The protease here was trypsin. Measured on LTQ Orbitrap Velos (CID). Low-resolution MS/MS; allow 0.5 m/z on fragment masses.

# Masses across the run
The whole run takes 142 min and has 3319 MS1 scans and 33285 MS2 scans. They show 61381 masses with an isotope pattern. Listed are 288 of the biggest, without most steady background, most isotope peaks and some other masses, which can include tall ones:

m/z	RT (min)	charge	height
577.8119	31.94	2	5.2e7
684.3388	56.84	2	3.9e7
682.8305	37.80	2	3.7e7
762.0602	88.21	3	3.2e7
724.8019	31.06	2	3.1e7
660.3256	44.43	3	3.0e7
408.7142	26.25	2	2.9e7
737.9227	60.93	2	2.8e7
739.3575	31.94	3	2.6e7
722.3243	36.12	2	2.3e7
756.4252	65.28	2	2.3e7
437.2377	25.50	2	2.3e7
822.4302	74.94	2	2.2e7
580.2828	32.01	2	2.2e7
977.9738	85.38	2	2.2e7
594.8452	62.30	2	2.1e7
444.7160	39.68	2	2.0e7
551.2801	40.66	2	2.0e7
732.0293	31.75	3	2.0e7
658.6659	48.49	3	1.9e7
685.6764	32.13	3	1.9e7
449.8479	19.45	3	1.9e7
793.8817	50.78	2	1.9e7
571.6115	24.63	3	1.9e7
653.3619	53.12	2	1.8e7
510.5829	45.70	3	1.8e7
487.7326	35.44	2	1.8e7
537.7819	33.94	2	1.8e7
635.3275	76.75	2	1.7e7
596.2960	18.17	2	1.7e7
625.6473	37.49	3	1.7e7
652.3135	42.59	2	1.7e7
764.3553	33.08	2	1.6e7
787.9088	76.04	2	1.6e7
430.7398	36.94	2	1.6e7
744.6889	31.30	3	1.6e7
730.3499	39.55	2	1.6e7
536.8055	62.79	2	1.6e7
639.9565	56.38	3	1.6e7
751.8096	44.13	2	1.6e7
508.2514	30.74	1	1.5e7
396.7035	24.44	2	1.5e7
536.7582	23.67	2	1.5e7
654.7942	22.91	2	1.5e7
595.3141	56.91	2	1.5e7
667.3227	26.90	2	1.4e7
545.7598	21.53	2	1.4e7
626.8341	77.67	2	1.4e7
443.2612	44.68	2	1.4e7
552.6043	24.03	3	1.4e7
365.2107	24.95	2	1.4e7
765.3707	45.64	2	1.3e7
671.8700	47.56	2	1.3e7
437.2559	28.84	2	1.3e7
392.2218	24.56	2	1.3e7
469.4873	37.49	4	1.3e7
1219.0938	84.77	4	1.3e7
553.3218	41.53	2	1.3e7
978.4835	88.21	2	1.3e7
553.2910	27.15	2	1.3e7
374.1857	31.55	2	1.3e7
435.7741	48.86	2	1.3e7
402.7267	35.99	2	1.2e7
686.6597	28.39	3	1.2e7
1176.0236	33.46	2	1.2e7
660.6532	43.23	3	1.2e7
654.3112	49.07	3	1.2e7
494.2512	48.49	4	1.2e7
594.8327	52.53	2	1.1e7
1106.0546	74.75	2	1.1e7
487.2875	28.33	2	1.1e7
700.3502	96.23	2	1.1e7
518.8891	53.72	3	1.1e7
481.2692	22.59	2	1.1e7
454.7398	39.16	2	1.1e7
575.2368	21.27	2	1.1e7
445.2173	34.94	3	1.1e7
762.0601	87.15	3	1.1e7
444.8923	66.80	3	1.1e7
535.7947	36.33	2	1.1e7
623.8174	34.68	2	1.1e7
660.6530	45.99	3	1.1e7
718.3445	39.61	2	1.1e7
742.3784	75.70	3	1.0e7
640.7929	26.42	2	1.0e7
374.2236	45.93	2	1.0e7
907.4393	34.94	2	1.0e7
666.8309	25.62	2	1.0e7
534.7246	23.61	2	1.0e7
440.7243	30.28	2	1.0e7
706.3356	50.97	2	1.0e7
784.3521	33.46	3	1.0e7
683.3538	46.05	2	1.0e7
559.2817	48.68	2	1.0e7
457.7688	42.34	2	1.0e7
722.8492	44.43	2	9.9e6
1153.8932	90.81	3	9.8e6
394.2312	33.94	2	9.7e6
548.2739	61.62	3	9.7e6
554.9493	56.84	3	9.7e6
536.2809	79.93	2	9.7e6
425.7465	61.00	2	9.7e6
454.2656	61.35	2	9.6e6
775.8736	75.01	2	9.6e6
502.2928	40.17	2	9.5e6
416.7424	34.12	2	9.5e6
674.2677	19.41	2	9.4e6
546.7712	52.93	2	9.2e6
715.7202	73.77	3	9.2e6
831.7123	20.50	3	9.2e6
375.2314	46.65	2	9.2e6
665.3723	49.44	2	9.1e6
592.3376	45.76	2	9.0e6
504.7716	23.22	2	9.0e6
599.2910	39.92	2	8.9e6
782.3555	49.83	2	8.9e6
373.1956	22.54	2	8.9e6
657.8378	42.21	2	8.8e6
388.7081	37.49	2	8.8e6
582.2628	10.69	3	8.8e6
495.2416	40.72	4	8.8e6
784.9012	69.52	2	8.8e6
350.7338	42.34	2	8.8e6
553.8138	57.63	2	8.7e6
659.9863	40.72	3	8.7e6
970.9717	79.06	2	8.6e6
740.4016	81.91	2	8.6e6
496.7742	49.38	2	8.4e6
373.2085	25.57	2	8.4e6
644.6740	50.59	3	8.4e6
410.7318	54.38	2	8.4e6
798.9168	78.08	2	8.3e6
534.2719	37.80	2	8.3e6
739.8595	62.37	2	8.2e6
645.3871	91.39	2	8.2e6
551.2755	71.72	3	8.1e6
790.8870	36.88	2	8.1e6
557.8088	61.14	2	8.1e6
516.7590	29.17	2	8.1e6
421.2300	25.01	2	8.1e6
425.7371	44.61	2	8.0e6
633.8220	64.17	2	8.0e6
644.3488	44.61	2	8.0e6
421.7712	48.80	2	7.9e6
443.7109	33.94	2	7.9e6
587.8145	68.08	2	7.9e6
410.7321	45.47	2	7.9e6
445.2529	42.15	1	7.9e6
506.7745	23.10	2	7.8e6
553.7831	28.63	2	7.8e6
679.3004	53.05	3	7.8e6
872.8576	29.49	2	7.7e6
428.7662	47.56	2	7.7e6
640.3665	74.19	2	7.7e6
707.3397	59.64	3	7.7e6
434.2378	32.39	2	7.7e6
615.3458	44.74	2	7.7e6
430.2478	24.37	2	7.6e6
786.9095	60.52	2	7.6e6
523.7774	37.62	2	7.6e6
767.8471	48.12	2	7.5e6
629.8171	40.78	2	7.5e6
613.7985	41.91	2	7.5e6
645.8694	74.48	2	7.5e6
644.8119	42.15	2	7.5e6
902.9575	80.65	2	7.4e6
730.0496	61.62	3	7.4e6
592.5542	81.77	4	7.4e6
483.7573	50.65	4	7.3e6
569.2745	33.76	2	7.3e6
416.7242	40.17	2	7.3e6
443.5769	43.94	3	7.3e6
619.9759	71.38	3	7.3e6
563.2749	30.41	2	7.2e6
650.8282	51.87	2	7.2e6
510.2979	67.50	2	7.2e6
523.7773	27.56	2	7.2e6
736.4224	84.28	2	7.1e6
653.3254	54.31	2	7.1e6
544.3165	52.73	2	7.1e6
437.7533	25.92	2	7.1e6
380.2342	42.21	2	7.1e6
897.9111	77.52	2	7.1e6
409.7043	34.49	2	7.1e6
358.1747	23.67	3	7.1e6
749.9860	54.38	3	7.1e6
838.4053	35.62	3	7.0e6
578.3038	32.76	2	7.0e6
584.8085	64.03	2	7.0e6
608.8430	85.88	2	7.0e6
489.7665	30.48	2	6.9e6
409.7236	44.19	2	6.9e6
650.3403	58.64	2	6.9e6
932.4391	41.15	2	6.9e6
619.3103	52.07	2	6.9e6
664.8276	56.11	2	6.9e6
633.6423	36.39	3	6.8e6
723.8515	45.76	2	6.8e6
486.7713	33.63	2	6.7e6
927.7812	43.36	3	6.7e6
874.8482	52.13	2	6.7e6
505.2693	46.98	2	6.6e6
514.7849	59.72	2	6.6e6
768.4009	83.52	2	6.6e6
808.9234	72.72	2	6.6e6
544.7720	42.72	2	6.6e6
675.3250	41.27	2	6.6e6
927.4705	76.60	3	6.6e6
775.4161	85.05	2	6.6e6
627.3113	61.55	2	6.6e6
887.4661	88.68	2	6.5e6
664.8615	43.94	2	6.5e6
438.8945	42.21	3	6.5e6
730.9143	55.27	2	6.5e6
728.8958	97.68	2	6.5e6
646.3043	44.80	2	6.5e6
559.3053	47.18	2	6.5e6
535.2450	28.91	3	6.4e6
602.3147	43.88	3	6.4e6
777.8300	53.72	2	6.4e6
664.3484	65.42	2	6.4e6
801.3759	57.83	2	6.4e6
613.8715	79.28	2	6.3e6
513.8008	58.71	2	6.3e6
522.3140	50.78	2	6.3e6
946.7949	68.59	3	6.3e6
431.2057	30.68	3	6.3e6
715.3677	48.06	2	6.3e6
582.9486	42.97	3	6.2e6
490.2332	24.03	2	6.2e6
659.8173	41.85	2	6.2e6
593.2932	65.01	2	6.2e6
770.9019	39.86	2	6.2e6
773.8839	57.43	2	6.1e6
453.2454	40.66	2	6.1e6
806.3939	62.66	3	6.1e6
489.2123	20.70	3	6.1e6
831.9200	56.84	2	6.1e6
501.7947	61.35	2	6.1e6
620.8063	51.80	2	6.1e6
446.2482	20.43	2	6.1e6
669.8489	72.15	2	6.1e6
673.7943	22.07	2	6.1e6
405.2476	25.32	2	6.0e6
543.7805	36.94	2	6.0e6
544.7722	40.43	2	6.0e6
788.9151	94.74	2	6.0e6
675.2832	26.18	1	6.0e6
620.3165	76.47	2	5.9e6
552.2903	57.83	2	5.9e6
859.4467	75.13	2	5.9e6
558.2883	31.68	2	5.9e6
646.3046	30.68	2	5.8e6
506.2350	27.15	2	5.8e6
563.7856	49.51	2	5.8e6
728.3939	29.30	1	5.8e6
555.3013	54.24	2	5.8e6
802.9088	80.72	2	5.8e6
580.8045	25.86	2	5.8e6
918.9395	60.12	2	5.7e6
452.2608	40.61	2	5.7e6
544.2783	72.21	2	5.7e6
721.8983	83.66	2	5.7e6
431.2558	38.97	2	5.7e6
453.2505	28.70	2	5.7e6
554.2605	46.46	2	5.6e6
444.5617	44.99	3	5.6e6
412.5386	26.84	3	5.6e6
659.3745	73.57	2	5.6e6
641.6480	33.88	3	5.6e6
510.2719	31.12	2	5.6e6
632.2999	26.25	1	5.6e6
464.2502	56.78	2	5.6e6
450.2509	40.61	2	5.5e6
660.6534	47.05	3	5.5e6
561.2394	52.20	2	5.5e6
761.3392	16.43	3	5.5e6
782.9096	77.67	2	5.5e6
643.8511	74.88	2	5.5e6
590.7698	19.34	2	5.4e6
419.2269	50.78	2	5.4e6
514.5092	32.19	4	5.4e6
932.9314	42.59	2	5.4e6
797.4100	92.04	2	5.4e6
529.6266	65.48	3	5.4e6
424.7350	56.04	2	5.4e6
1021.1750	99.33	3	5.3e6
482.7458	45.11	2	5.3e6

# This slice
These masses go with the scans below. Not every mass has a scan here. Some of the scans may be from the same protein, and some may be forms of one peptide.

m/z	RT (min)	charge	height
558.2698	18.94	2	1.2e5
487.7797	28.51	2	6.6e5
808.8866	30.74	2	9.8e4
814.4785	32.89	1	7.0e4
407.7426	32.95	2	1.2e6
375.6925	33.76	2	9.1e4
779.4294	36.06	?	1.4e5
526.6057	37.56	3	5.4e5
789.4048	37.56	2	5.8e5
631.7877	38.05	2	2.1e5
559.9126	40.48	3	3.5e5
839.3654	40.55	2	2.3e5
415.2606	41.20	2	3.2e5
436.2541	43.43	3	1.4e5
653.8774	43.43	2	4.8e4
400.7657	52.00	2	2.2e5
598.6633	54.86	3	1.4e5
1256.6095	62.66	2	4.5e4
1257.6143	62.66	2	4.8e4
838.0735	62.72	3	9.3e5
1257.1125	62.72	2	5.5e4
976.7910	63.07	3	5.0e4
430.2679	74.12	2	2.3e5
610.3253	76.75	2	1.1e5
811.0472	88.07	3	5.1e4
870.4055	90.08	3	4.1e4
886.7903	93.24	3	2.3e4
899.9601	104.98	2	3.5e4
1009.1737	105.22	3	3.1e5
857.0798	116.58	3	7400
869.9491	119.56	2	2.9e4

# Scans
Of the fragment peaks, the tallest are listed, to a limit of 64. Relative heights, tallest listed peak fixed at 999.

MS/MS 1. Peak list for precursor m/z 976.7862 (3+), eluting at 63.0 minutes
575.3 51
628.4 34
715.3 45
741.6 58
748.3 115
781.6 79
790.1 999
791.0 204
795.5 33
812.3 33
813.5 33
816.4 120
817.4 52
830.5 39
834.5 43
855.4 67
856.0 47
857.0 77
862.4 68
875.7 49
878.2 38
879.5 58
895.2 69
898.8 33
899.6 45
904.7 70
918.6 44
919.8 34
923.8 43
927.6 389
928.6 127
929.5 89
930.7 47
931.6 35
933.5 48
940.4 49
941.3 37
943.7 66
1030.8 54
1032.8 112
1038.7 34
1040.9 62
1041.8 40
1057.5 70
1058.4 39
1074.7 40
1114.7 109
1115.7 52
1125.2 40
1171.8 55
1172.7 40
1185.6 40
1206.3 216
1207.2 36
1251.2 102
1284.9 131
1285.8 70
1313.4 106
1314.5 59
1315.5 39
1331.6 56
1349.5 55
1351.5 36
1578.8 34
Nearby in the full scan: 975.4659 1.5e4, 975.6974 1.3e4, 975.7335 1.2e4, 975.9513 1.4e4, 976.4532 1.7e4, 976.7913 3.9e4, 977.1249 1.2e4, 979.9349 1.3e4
Peak identities:
ion	m/z
y14²⁺	790.1
y17²⁺	927.6
y23²⁺	1284.9
y7	816.4
y20²⁺	1114.7
y24²⁺ or y11	1313.4
y15²⁺	855.4
b14-H2O	1331.6
y21²⁺	1171.8
b14	1349.5
y7+i	817.4
y6	715.3
b11	1074.7
y10	1185.6
y14	1578.8
y5	628.4
Potential peptides:
1. SGASGPENFQVGSMPPAQQQITSGQMHR with an M+1 precursor (0.80)

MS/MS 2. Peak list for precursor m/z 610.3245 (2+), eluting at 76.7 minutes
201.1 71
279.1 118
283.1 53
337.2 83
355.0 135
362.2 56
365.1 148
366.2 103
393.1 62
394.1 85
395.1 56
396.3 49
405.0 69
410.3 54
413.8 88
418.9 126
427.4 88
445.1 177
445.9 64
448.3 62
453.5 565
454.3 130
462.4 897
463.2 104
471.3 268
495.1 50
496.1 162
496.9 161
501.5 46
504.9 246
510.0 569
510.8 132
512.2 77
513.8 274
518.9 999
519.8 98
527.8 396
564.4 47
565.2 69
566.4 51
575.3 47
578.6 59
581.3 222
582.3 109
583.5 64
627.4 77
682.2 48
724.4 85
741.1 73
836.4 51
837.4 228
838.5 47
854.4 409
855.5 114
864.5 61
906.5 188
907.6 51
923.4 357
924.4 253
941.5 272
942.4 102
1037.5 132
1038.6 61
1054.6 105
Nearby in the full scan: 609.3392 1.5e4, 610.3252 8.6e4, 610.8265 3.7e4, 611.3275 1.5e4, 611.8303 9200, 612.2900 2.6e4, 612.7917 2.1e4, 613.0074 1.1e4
Peak identities:
ion	m/z
b7	854.4
b9²⁺	527.8
b8-H2O	923.4
b8	941.5
b8²⁺	471.3
b7-NH3	837.4
b9-NH3	1037.5
y2	279.1
b7+i	855.5
b9	1054.6
b8+i	942.4
b6-NH3	724.4
b5	627.4
b4	512.2
y7	864.5
b9-NH3+i	1038.6
b7-H2O	836.4
b4-NH3	495.1
b7-NH3+i	838.5
y5-H2O	575.3
Potential peptides:
1. QNIRDNISLF (0.99)

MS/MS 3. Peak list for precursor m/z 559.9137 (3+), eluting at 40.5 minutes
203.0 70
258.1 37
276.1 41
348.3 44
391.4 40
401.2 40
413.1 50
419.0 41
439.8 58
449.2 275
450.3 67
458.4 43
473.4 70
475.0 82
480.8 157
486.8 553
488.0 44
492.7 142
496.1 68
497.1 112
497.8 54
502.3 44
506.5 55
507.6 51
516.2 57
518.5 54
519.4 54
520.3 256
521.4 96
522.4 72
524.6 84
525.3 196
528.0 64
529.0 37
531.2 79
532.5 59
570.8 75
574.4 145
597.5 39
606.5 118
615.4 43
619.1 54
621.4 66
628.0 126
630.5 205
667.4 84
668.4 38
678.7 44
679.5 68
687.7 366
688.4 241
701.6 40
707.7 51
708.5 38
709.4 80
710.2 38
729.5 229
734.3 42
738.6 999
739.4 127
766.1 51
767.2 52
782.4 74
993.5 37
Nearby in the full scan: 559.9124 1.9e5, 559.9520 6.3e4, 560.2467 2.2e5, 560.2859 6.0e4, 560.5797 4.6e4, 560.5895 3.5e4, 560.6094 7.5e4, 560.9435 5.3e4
Peak identities:
ion	m/z
y13²⁺	738.6
y13-H2O³⁺	486.8
y12²⁺	687.7
y4	449.2
y5	520.3
y13-H2O²⁺	729.5
y11²⁺	630.5
y13³⁺	492.7
b11-H2O²⁺	606.5
y5+i	521.4
y6	667.4
b13²⁺	709.4
y7	782.4
b2	203.0
y4+i	450.3
y3	348.3
y5-H2O	502.3
b11²⁺	615.4
b4	419.0
a3	276.1
y6+i	668.4
Potential peptides:
1. SDTN[Deamidated]GKYEDFATSNK (0.98)

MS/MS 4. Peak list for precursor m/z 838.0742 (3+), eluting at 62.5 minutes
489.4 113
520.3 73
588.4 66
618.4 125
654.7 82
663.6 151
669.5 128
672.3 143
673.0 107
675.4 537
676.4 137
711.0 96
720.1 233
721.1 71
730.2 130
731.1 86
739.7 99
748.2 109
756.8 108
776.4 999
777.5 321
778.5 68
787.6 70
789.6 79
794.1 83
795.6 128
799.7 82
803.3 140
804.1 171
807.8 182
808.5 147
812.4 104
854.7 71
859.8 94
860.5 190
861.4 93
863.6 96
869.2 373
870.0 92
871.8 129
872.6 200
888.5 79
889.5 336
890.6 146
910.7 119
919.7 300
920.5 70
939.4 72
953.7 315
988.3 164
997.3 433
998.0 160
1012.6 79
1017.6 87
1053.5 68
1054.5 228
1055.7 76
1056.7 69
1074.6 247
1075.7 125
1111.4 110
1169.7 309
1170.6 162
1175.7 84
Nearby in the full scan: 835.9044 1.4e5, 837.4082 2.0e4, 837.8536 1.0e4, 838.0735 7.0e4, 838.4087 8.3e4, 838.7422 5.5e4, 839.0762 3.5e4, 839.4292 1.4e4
Peak identities:
ion	m/z
y7	776.4
y6	675.4
y18²⁺	997.3
b16²⁺	869.2
y8	889.5
y7+i	777.5
y17²⁺	953.7
b22²⁺	1169.7
b17²⁺	919.7
y10	1074.6
b13²⁺	720.1
b9	1054.5
y8+i	890.6
y13²⁺	672.3
y6+i	676.4
y14²⁺	730.2
b12²⁺	669.5
y5	618.4
y10+i	1075.7
b17-H2O²⁺	910.7
y4	489.4
y20²⁺	1111.4
b15²⁺	812.4
b13-H2O²⁺	711.0
y9	1017.6
y11	1175.7
b19²⁺	1012.6
b5	520.3
y19²⁺	1053.5
y11²⁺	588.4
Potential peptides:
1. GAYDLSYQRDPATGQLTGESNLR (0.99)

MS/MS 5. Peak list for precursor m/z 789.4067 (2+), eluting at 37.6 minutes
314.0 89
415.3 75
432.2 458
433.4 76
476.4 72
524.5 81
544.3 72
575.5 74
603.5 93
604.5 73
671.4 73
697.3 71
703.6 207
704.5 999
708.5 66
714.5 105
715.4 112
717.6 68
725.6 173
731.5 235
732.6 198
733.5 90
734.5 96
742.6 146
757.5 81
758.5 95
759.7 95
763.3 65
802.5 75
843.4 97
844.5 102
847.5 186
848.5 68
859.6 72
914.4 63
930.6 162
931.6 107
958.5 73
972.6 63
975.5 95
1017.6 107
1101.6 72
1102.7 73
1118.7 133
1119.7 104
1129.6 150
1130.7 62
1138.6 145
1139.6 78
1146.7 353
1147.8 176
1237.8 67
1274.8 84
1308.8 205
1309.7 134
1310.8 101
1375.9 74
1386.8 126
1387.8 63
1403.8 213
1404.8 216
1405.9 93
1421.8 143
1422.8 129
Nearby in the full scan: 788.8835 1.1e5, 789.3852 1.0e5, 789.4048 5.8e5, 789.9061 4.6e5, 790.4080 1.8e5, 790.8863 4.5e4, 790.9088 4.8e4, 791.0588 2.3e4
Peak identities:
ion	m/z
y4	432.2
b11	1146.7
b6	731.5
y14-NH3	1404.8
b14	1403.8
y13	1308.8
y9	847.5
b11+i	1147.8
b9	930.6
b11-NH3	1129.6
y11	1138.6
y14	1421.8
y13+i	1309.7
a11	1118.7
y14+i	1422.8
b14-NH3	1386.8
b9+i	931.6
b10	1017.6
b6-NH3	714.5
y10	975.5
y8-H2O	758.5
y14-NH3+i	1405.9
b5	603.5
b13	1274.8
y11+i	1139.6
y4+i	433.4
b7	802.5
a5	575.5
y10-NH3	958.5
y5-NH3	544.3
b8	859.6
y9+i	848.5
y12	1237.8
b14-NH3+i	1387.8
b11-NH3+i	1130.7
Potential peptides:
1. RLAVYQAGASEGAER (0.99)

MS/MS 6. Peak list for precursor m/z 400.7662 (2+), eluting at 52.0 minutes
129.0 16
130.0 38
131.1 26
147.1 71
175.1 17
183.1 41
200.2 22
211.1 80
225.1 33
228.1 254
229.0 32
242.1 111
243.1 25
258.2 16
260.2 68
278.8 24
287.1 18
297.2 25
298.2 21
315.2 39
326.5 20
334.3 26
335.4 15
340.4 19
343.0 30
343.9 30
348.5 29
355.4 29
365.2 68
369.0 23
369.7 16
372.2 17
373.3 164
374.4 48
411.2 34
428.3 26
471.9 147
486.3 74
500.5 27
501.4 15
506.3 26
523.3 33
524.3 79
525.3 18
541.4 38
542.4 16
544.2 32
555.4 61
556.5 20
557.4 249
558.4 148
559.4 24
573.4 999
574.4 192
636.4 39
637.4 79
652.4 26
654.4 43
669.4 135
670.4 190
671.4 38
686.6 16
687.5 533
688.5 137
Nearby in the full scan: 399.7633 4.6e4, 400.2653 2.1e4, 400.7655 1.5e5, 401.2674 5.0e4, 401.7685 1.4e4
Peak identities:
ion	m/z
y5	573.4
y6	687.5
b2	228.1
y5+i	574.4
y6-NH3	670.4
y3	373.3
y6+i	688.5
y6-H2O	669.4
y2-H2O	242.1
b2-NH3	211.1
b5-NH3	524.3
b6-NH3	637.4
y4	486.3
y1	147.1
y2	260.2
y5-H2O	555.4
y3+i	374.4
b6	654.4
b3	315.2
b6-H2O	636.4
y6-NH3+i	671.4
b5	541.4
b4-NH3	411.2
b5-H2O	523.3
b4	428.3
b3-H2O	297.2
a2	200.2
y5-H2O+i	556.5
b5-NH3+i	525.3
b5+i	542.4
Potential peptides:
1. INSILIK (0.99)
Protein: Enolase (eno, Q601S2, Mesomycoplasma hyopneumoniae)

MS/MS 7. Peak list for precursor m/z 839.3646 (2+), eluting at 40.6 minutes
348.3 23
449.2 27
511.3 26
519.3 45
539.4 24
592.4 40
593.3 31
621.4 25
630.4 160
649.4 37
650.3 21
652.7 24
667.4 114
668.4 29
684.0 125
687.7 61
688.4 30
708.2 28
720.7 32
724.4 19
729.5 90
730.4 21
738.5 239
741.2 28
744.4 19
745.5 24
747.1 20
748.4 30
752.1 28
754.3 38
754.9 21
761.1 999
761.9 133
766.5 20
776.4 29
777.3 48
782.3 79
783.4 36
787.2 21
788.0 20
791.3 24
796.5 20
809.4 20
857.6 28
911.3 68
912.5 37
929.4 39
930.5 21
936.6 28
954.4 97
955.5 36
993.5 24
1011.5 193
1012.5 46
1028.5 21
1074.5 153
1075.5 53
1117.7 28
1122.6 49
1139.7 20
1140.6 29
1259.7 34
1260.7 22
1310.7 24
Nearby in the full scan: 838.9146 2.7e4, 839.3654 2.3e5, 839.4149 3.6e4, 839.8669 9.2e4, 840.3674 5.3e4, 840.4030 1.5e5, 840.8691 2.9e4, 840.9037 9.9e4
Same neutral mass as scan 3, at another charge and at about the same time. Recurring here: that scan's y3, y4, y6, y7, y11²⁺ and y13²⁺.
Peak identities:
ion	m/z
y13²⁺	738.5
b9	1011.5
y11²⁺	630.4
y9	1074.5
y6	667.4
y13-H2O²⁺	729.5
y7	782.3
y8	911.3
y9+i	1075.5
b9+i	1012.5
y6-H2O	649.4
y8+i	912.5
y7+i	783.4
y11	1259.7
y6+i	668.4
y4	449.2
b9-H2O	993.5
y3	348.3
y11+i	1260.7
Potential peptides:
1. SDTN[Deamidated]GKYEDFATSNK (0.90)

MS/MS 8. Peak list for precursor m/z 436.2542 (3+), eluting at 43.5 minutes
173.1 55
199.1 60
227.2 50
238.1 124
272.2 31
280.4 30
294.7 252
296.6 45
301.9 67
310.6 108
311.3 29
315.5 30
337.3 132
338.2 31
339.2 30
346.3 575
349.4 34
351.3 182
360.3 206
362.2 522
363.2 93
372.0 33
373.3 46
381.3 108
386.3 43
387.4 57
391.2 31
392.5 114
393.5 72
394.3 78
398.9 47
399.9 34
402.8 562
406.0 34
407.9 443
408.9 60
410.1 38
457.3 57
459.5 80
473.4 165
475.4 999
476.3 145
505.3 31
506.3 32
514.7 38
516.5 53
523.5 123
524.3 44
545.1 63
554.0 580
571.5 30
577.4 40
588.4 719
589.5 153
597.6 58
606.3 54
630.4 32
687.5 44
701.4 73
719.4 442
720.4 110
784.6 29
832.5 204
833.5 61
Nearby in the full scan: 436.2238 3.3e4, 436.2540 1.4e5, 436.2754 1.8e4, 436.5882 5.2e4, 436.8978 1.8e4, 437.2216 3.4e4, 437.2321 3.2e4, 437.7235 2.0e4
Peak identities:
ion	m/z
y4	475.4
y5	588.4
y10²⁺	554.0
y3	362.2
b7	719.4
y5²⁺	294.7
b7²⁺	360.3
b8	832.5
b7-H2O²⁺	351.3
b9²⁺	473.4
y5+i	589.5
y4+i	476.3
y4²⁺	238.1
b5	523.5
b7+i	720.4
b6²⁺	310.6
y3+i	363.2
b7-H2O	701.4
b8+i	833.5
y4-H2O	457.3
b5+i	524.3
y6	687.5
b5-NH3	506.3
b5-H2O	505.3
y7	784.6
Potential peptides:
1. SLNHAPVLISQK (0.99)

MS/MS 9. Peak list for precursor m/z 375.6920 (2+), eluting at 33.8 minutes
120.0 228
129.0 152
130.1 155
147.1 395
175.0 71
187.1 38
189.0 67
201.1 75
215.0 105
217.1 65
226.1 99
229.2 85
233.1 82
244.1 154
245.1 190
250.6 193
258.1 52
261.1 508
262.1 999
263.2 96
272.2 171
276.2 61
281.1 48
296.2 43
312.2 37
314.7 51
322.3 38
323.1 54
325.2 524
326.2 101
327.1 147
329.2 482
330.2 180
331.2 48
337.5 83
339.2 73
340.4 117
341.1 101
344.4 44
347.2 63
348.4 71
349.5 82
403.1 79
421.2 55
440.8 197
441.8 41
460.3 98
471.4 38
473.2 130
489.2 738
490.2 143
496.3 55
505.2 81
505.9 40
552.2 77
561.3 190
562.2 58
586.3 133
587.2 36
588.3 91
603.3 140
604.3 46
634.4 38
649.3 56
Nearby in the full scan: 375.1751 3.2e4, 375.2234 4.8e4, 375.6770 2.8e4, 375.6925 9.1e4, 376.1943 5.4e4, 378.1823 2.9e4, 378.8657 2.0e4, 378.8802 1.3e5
Peak identities:
ion	m/z
y2 or b3	262.1
y4	489.2
y1	147.1
y1-NH3	130.1
b3-H2O or y2-H2O	244.1
y1-H2O	129.0
y4+i	490.2
y6	603.3
b6-H2O or y6-NH3	586.3
b6	604.3
b2-H2O	187.1
Potential peptides:
1. FGGNLDK (0.45)

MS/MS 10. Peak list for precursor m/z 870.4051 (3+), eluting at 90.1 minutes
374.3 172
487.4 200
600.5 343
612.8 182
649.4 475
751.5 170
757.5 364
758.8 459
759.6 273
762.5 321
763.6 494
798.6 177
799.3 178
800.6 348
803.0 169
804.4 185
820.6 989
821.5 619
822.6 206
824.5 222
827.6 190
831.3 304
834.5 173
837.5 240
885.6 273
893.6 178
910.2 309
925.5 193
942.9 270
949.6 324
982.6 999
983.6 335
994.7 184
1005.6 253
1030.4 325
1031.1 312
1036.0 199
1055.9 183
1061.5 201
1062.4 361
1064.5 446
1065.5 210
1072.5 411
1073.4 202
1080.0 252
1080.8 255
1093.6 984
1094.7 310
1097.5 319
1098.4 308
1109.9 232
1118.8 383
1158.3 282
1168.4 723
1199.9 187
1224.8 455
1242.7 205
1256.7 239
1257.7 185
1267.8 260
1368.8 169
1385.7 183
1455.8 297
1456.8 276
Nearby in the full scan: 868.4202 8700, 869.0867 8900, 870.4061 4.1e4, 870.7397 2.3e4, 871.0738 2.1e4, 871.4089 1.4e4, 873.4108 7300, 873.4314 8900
Peak identities:
ion	m/z
y8	820.6
b9	1093.6
b19²⁺	1168.4
y8+i	821.5
y7	763.6
y13²⁺	758.8
y11	1224.8
y10	1064.5
b18²⁺	1118.8
b17²⁺	1062.4
y6	600.5
y9	949.6
b9+i	1094.7
b13²⁺	831.3
y20²⁺	1158.3
b16²⁺	1005.6
b10	1256.7
y10+i	1065.5
y5	487.4
b10+i	1257.7
b8	994.7
b11	1385.7
y11²⁺	612.8
y4	374.3
Potential peptides:
1. FFTFDHQAVYEC[Carbamidomethyl]DEGYILVGAK (0.99)

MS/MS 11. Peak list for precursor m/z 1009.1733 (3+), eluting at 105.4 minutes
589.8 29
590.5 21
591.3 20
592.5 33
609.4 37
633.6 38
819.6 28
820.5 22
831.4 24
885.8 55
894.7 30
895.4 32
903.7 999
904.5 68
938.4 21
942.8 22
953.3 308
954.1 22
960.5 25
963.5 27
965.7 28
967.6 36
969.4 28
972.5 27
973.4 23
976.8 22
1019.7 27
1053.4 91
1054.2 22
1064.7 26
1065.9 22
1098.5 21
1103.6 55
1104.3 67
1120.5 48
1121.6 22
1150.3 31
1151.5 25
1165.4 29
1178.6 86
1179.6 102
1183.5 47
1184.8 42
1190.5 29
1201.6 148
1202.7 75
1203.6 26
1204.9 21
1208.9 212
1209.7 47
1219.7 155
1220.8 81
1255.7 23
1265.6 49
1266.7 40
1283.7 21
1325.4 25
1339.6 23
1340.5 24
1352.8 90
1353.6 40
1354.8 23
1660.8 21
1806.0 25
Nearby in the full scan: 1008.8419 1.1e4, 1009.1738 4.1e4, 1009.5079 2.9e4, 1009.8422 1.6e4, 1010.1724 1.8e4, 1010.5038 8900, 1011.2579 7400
Peak identities:
ion	m/z
y16²⁺	903.7
y17²⁺	953.3
y22²⁺	1208.9
b11	1219.7
b11-H2O	1201.6
y19²⁺	1053.4
y12	1352.8
y10	1178.6
b11+i	1220.8
y11	1265.6
y11+i	1266.7
y12+i	1353.6
b5	609.4
y8	967.6
b7	819.6
b9	1019.7
b18-H2O²⁺	963.5
y16	1806.0
Potential peptides:
1. LFNSFPITVTVPQEVSSPNFMENVAEK with an M+1 precursor (0.85)

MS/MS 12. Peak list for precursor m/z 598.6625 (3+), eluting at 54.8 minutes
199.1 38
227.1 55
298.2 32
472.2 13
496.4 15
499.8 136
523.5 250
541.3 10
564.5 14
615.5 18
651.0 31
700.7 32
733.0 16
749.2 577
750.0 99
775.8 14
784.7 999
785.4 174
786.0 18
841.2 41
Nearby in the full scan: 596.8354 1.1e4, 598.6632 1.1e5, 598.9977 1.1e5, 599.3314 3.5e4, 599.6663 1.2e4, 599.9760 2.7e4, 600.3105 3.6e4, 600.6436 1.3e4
Peak identities:
ion	m/z
y14²⁺	784.7
y13²⁺	749.2
y14³⁺	523.5
y13³⁺	499.8
b2	227.1
y15²⁺	841.2
a2	199.1
b3	298.2
y12²⁺	700.7
y11²⁺	651.0
y4	472.2
Potential peptides:
1. LIAPVAEEETRIPNNK (0.90)

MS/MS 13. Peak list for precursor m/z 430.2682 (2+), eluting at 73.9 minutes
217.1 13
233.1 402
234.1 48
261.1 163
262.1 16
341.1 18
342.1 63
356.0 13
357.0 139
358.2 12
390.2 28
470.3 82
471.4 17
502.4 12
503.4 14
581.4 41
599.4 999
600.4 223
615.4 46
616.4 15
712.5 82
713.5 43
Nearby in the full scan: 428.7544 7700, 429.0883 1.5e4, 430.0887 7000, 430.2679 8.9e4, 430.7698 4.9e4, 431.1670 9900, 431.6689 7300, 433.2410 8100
Peak identities:
ion	m/z
y5	599.4
a2	233.1
b5	600.4
b2	261.1
y6²⁺	357.0
y6	712.5
y5-H2O	581.4
Potential peptides:
1. FIPLEIK (0.35)
2. FPLILEK (0.20)
The fragments do not clearly separate these candidates.

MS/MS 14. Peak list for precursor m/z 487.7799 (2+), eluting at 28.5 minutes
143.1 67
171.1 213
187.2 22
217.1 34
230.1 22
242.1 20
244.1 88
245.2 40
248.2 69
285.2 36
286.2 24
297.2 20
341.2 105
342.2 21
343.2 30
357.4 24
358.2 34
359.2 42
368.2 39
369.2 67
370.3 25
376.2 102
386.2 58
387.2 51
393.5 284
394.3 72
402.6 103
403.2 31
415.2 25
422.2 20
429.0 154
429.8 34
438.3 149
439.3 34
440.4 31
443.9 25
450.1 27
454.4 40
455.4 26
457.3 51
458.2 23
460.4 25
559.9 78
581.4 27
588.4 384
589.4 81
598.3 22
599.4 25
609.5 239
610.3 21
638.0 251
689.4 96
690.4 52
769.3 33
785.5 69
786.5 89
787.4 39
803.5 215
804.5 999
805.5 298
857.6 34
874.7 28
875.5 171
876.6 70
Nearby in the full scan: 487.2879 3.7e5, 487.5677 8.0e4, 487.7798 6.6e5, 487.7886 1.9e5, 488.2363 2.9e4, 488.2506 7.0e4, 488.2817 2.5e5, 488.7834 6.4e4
Peak identities:
ion	m/z
y7	804.5
y5	588.4
y7+i	805.5
b2	171.1
y8	875.5
y8²⁺	438.3
y3	376.2
y6	689.4
y7-H2O	786.5
y5+i	589.4
y8+i	876.6
y2	248.2
a2	143.1
b4-H2O	369.2
y6+i	690.4
b4	387.2
y3-H2O	358.2
y8-H2O	857.6
b6-H2O	581.4
b6	599.4
Potential peptides:
1. VAN[Deamidated]TVIQTK (0.90)

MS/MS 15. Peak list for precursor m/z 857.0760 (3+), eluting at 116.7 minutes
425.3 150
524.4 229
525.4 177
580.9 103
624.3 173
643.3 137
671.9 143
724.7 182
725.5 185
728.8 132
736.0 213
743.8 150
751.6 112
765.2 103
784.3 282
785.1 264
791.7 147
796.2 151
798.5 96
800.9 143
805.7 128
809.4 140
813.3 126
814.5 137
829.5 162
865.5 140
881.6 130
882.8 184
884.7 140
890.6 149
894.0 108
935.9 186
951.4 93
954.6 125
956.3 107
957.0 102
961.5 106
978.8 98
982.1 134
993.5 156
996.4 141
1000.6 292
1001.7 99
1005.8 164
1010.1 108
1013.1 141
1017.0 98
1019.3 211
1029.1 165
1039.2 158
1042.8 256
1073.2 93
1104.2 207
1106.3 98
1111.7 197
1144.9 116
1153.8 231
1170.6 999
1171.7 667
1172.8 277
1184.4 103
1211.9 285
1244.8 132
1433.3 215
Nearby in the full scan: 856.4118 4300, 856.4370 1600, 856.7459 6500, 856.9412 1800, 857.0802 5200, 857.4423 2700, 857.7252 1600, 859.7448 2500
Peak identities:
ion	m/z
y10	1000.6
b17²⁺	884.7
y14²⁺ or b14²⁺	728.8
y10+i	1001.7
b22²⁺	1106.3
Potential peptides:
1. GC[Carbamidomethyl]SSSTSVFVTLDNNVVN[Deamidated]GSSPAIR (0.30)
2. GC[Carbamidomethyl]SSSTSVFVTLDNN[Deamidated]VVNGSSPAIR (0.10)
3. GC[Carbamidomethyl]SSSTSVFVTLDN[Deamidated]NVVNGSSPAIR (0.05)

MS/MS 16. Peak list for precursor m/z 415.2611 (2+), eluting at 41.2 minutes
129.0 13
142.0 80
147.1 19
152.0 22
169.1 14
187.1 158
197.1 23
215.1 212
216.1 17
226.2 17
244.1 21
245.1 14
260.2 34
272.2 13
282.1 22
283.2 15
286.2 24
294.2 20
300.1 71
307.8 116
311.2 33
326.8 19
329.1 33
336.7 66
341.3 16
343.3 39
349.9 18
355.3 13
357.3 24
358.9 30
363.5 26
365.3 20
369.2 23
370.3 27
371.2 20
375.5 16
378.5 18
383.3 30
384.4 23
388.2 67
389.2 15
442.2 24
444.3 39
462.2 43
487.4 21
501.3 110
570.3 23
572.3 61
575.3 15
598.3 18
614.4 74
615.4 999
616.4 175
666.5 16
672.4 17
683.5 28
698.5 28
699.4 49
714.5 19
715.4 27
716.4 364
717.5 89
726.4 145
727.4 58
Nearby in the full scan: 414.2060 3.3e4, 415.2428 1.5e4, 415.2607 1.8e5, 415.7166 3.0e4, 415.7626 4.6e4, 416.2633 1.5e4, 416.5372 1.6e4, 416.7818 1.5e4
Peak identities:
ion	m/z
y5	615.4
y6	716.4
b2	215.1
y5+i	616.4
a2	187.1
y4	501.3
y6+i	717.5
y3	388.2
y6-NH3	699.4
b3-H2O	311.2
b3	329.1
b6	683.5
y6-H2O	698.5
y3-H2O	370.3
b4	442.2
b2-H2O	197.1
y3+i	389.2
Potential peptides:
1. LTNIIQK (0.70)

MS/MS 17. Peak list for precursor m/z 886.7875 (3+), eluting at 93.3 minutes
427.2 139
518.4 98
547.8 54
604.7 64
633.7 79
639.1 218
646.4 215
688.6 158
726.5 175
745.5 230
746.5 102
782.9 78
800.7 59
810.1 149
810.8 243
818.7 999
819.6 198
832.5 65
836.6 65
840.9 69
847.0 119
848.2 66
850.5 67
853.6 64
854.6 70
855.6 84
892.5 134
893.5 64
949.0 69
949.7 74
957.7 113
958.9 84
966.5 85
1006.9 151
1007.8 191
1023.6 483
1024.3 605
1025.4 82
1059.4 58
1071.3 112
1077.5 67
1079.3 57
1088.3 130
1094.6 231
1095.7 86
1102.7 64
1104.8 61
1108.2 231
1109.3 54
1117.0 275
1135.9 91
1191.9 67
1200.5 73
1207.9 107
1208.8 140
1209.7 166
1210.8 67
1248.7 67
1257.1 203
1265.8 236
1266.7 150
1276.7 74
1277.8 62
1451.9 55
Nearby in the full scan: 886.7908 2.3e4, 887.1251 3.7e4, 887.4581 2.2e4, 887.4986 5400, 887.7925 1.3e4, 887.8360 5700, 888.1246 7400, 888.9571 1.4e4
Peak identities:
ion	m/z
b16²⁺	818.7
y18²⁺	1024.3
y8	1023.6
y20²⁺	1117.0
y11	1265.8
y9 or b10	1094.6
y6	745.5
b12-H2O²⁺	639.1
y5	646.4
b23²⁺	1257.1
y13²⁺	726.5
b13-H2O²⁺	688.6
b19²⁺	1006.9
y11+i	1266.7
b4	427.2
y7	892.5
y15²⁺	847.0
b18²⁺	957.7
b20²⁺	1071.3
y6+i	746.5
y4	518.4
b21²⁺	1135.9
b9	966.5
b12-H2O	1276.7
y11-NH3	1248.7
y7+i	893.5
b8	853.6
b12-H2O+i	1277.8
y13	1451.9
Potential peptides:
1. ALNQPSNQLQLSVGNAMFVQEELK (0.99)

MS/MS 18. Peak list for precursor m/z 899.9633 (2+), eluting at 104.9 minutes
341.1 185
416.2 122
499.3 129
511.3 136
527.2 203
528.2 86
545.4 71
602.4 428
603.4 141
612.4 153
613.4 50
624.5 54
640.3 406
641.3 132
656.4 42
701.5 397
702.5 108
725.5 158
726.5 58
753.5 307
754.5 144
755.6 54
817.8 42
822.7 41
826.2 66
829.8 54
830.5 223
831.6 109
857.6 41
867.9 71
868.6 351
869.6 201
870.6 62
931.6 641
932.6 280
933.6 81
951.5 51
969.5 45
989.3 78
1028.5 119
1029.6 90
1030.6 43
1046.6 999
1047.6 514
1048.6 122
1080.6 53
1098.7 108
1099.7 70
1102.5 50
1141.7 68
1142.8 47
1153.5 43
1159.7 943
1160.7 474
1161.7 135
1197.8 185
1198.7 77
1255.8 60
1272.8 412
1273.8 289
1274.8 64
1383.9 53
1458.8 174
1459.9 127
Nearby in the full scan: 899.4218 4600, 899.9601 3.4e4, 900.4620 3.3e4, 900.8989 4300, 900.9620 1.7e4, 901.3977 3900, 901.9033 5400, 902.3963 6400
Peak identities:
ion	m/z
y9	1046.6
y10	1159.7
y8	931.6
y9+i	1047.6
y10+i	1160.7
y5	602.4
y11	1272.8
b5	640.3
y6	701.5
b7	868.6
b6	753.5
y11+i	1273.8
y8+i	932.6
y7	830.5
b4	527.2
b7+i	869.6
b10	1197.8
b3	341.1
y12	1458.8
a6	725.5
a5	612.4
b6+i	754.5
y5+i	603.4
b5+i	641.3
a4	499.3
y12+i	1459.9
y3 or y7²⁺	416.2
y9-H2O	1028.5
y7+i	831.6
b9	1098.7
y6+i	702.5
b4+i	528.2
b10+i	1198.7
y4	545.4
b9+i	1099.7
y10-H2O	1141.7
y11-NH3	1255.8
b9-H2O	1080.6
b12	1383.9
b8-H2O	951.5
y10-H2O+i	1142.8
b8	969.5
Potential peptides:
1. PGWWLLDTEVGEIQR (0.99)

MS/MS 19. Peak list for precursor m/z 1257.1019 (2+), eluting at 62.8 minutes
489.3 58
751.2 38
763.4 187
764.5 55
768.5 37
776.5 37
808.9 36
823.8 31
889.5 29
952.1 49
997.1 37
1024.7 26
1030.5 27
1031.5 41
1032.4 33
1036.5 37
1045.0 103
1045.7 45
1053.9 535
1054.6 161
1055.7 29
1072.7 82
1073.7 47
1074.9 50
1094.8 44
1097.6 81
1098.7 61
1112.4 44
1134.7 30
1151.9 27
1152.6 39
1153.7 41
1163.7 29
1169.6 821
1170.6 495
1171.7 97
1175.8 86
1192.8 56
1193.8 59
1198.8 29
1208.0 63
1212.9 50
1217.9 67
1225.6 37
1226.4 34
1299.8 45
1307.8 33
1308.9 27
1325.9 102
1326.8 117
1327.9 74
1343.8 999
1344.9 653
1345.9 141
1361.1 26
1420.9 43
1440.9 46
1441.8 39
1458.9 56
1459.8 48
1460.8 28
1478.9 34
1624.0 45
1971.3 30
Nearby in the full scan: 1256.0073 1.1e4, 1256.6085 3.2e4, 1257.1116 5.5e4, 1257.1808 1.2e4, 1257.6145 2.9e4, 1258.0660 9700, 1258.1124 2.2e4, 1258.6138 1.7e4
Peak identities:
ion	m/z
y13	1343.8
b10	1169.6
y13+i	1344.9
y19²⁺	1053.9
b10+i	1170.6
b9	1054.6
y13-NH3	1326.8
y13-H2O	1325.9
y11	1175.8
y13-NH3+i	1327.9
y4	489.3
y14	1458.9
y21²⁺	1192.8
y14+i	1459.8
y14-H2O	1440.9
b13-H2O	1420.9
b10-NH3	1152.6
b9-H2O	1036.5
y7	776.5
y18²⁺	997.1
b14-NH3	1478.9
b9+i	1055.7
y8	889.5
Potential peptides:
1. GAYDLSYQRDPATGQLTGESNLR with an M+1 precursor (0.95)

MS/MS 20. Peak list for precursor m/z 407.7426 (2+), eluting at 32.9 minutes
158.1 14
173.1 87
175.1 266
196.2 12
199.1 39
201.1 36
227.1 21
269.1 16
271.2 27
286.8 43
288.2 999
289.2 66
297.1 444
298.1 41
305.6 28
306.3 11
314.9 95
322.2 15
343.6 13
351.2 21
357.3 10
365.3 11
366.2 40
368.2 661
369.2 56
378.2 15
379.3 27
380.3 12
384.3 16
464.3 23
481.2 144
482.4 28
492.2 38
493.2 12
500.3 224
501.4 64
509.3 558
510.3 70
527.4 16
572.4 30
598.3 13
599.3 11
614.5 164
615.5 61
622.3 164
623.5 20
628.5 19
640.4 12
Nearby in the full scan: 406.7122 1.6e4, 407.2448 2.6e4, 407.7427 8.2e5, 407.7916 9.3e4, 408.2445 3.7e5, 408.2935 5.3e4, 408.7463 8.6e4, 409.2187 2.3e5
Peak identities:
ion	m/z
y2	288.2
b5-H2O	509.3
b3-H2O	297.1
y1	175.1
y4	500.3
b6-H2O	622.3
y5²⁺ or b3	314.9
y4+i	501.4
y2-NH3	271.2
b6-H2O+i	623.5
Potential peptides:
1. EGQVIIR (0.85)
Protein: Large ribosomal subunit protein uL16 (rplP, Q601K7, Mesomycoplasma hyopneumoniae)

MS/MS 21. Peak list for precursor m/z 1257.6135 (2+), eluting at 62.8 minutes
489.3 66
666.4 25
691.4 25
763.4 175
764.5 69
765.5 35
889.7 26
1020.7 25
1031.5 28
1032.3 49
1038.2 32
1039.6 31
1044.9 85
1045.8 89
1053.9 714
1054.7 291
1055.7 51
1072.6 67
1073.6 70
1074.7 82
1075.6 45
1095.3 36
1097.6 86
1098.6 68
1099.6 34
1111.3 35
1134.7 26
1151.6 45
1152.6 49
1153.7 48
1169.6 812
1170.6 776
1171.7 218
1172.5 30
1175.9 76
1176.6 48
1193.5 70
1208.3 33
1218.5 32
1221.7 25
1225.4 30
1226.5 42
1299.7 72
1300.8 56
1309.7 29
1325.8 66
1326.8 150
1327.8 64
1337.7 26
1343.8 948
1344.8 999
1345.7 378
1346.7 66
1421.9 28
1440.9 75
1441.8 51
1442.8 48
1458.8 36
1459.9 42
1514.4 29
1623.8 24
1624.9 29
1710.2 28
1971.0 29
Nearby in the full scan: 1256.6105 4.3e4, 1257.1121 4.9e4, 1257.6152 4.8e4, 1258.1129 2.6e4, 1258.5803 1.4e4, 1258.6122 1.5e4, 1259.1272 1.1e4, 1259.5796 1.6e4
Peak identities:
ion	m/z
y13+i	1344.8
y13	1343.8
b10	1169.6
y19²⁺	1053.9
y13-NH3	1326.8
y19-H2O²⁺	1044.9
y10	1074.7
y14-H2O	1440.9
y4	489.3
y13-H2O	1325.8
y13-NH3+i	1327.8
b10-NH3	1152.6
y10+i	1075.6
b10-H2O	1151.6
y14+i	1459.9
y14	1458.8
y20²⁺	1111.3
b15+i	1624.9
a12	1309.7
b13-NH3	1421.9
b12	1337.7
y8	889.7
b15	1623.8
Potential peptides:
1. GAYDLSYQRDPATGQLTGESNLR with an M+2 precursor (0.90)

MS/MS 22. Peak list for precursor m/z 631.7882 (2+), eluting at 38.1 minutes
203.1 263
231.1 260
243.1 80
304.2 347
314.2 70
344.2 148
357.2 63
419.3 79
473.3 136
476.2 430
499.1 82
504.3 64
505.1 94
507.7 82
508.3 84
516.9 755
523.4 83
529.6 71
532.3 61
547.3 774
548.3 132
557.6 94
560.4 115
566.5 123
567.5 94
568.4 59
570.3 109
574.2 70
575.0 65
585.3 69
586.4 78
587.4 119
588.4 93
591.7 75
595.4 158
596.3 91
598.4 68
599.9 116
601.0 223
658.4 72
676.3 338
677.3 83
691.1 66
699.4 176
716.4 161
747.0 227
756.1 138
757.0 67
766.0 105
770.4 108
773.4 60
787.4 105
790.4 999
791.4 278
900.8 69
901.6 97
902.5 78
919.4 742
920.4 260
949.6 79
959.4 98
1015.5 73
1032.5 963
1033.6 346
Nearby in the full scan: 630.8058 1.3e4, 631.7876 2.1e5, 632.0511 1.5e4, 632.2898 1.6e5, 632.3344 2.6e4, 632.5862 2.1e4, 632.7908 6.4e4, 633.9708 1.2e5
Peak identities:
ion	m/z
y7	790.4
y9	1032.5
y5	547.3
y9²⁺	516.9
y8	919.4
y4	476.2
y2	304.2
y9+i	1033.6
y6	676.3
y7+i	791.4
a2	203.1
b2	231.1
y8+i	920.4
b6	716.4
b3	344.2
b4	473.3
y5+i	548.3
y10²⁺	566.5
b5	587.4
b5-NH3	570.3
b7-NH3	770.4
b7	787.4
b9	959.4
y6+i	677.3
y3	419.3
y9-NH3	1015.5
y6-H2O	658.4
y7-NH3	773.4
Potential peptides:
1. MVIENEAGDER (0.99)

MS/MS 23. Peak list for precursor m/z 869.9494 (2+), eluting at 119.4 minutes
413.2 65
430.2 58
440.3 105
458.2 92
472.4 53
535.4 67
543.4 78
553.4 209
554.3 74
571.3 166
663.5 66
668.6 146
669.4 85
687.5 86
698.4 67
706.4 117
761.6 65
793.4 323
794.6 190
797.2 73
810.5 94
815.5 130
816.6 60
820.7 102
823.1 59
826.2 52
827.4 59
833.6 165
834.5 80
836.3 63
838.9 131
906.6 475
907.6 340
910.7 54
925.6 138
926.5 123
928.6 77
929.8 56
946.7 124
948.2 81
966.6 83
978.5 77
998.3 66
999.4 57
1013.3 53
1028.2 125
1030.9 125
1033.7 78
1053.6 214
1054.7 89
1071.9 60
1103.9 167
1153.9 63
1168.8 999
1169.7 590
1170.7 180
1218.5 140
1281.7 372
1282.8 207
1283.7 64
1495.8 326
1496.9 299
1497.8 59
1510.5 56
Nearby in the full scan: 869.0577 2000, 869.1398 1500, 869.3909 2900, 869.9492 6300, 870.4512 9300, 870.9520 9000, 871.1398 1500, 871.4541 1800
Peak identities:
ion	m/z
y10	1168.8
y10+i	1169.7
y8	906.6
y11	1281.7
y8+i	907.6
b14	1495.8
y7	793.4
b14+i	1496.9
y9	1053.6
b6-H2O	553.4
y11+i	1282.8
y7+i	794.6
b6	571.3
b8	833.6
b7-H2O	668.6
b8-H2O	815.5
b9	946.7
y6	706.4
b5-H2O	440.3
b5	458.2
y9+i	1054.7
a6	543.4
b10	1033.7
b9-H2O	928.6
b6-H2O+i	554.3
a5	430.2
y4	472.4
Potential peptides:
1. AGTDLLN[Deamidated]FLSSFIDPK (0.99)

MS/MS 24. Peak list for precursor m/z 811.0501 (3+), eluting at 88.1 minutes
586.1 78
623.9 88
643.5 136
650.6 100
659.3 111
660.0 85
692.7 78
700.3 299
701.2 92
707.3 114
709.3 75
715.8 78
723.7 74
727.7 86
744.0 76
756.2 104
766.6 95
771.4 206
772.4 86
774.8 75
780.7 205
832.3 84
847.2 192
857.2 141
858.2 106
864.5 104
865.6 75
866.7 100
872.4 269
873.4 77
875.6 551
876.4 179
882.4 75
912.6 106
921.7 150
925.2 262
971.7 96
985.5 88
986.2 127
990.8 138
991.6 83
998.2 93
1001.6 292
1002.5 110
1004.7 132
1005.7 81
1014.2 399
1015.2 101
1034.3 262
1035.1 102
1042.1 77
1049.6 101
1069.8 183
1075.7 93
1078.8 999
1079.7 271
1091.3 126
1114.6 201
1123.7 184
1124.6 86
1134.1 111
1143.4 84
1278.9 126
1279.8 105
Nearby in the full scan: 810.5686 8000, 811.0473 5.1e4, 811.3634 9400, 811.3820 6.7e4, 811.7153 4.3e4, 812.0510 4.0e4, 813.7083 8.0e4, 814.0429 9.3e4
Peak identities:
ion	m/z
y19²⁺	1078.8
y18²⁺	1014.2
y6	700.3
y9	1001.6
y8	872.4
y7	771.4
b13²⁺	780.7
y10	1114.6
y16²⁺	921.7
y15²⁺	857.2
b11²⁺	659.3
y9+i	1002.5
b15²⁺	866.7
y6+i	701.2
y17²⁺	985.5
b10²⁺	623.9
y7+i	772.4
b12²⁺	715.8
y8+i	873.4
Potential peptides:
1. FQEGQEEERLALETAMMYGAK (0.99)

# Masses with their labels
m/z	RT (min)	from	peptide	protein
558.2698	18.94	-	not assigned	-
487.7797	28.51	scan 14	VAN[Deamidated]TVIQTK	-
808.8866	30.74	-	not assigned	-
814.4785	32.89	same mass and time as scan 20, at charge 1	EGQVIIR	rplP
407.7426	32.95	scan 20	EGQVIIR	rplP
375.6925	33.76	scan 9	FGGNLDK (only a guess)	-
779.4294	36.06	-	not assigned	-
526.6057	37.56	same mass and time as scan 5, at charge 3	RLAVYQAGASEGAER	-
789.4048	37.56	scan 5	RLAVYQAGASEGAER	-
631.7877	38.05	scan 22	MVIENEAGDER	-
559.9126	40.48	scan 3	SDTN[Deamidated]GKYEDFATSNK	-
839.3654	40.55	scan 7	SDTN[Deamidated]GKYEDFATSNK	-
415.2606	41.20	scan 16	LTNIIQK (uncertain)	-
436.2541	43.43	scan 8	SLNHAPVLISQK	-
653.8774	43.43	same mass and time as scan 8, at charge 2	SLNHAPVLISQK	-
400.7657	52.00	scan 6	INSILIK	eno
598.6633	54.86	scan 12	LIAPVAEEETRIPNNK	-
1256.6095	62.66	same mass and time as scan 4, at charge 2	GAYDLSYQRDPATGQLTGESNLR	-
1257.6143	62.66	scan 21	GAYDLSYQRDPATGQLTGESNLR with an M+2 precursor	-
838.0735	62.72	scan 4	GAYDLSYQRDPATGQLTGESNLR	-
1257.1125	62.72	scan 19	GAYDLSYQRDPATGQLTGESNLR with an M+1 precursor	-
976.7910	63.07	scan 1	SGASGPENFQVGSMPPAQQQITSGQMHR with an M+1 precursor (uncertain)	-
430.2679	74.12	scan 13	FIPLEIK (only a guess)	-
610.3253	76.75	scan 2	QNIRDNISLF	-
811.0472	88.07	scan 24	FQEGQEEERLALETAMMYGAK	-
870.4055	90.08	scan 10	FFTFDHQAVYEC[Carbamidomethyl]DEGYILVGAK	-
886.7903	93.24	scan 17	ALNQPSNQLQLSVGNAMFVQEELK	-
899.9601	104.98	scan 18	PGWWLLDTEVGEIQR	-
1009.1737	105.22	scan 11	LFNSFPITVTVPQEVSSPNFMENVAEK with an M+1 precursor	-
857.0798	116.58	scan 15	GC[Carbamidomethyl]SSSTSVFVTLDNNVVN[Deamidated]GSSPAIR (only a guess)	-
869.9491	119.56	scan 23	AGTDLLN[Deamidated]FLSSFIDPK	-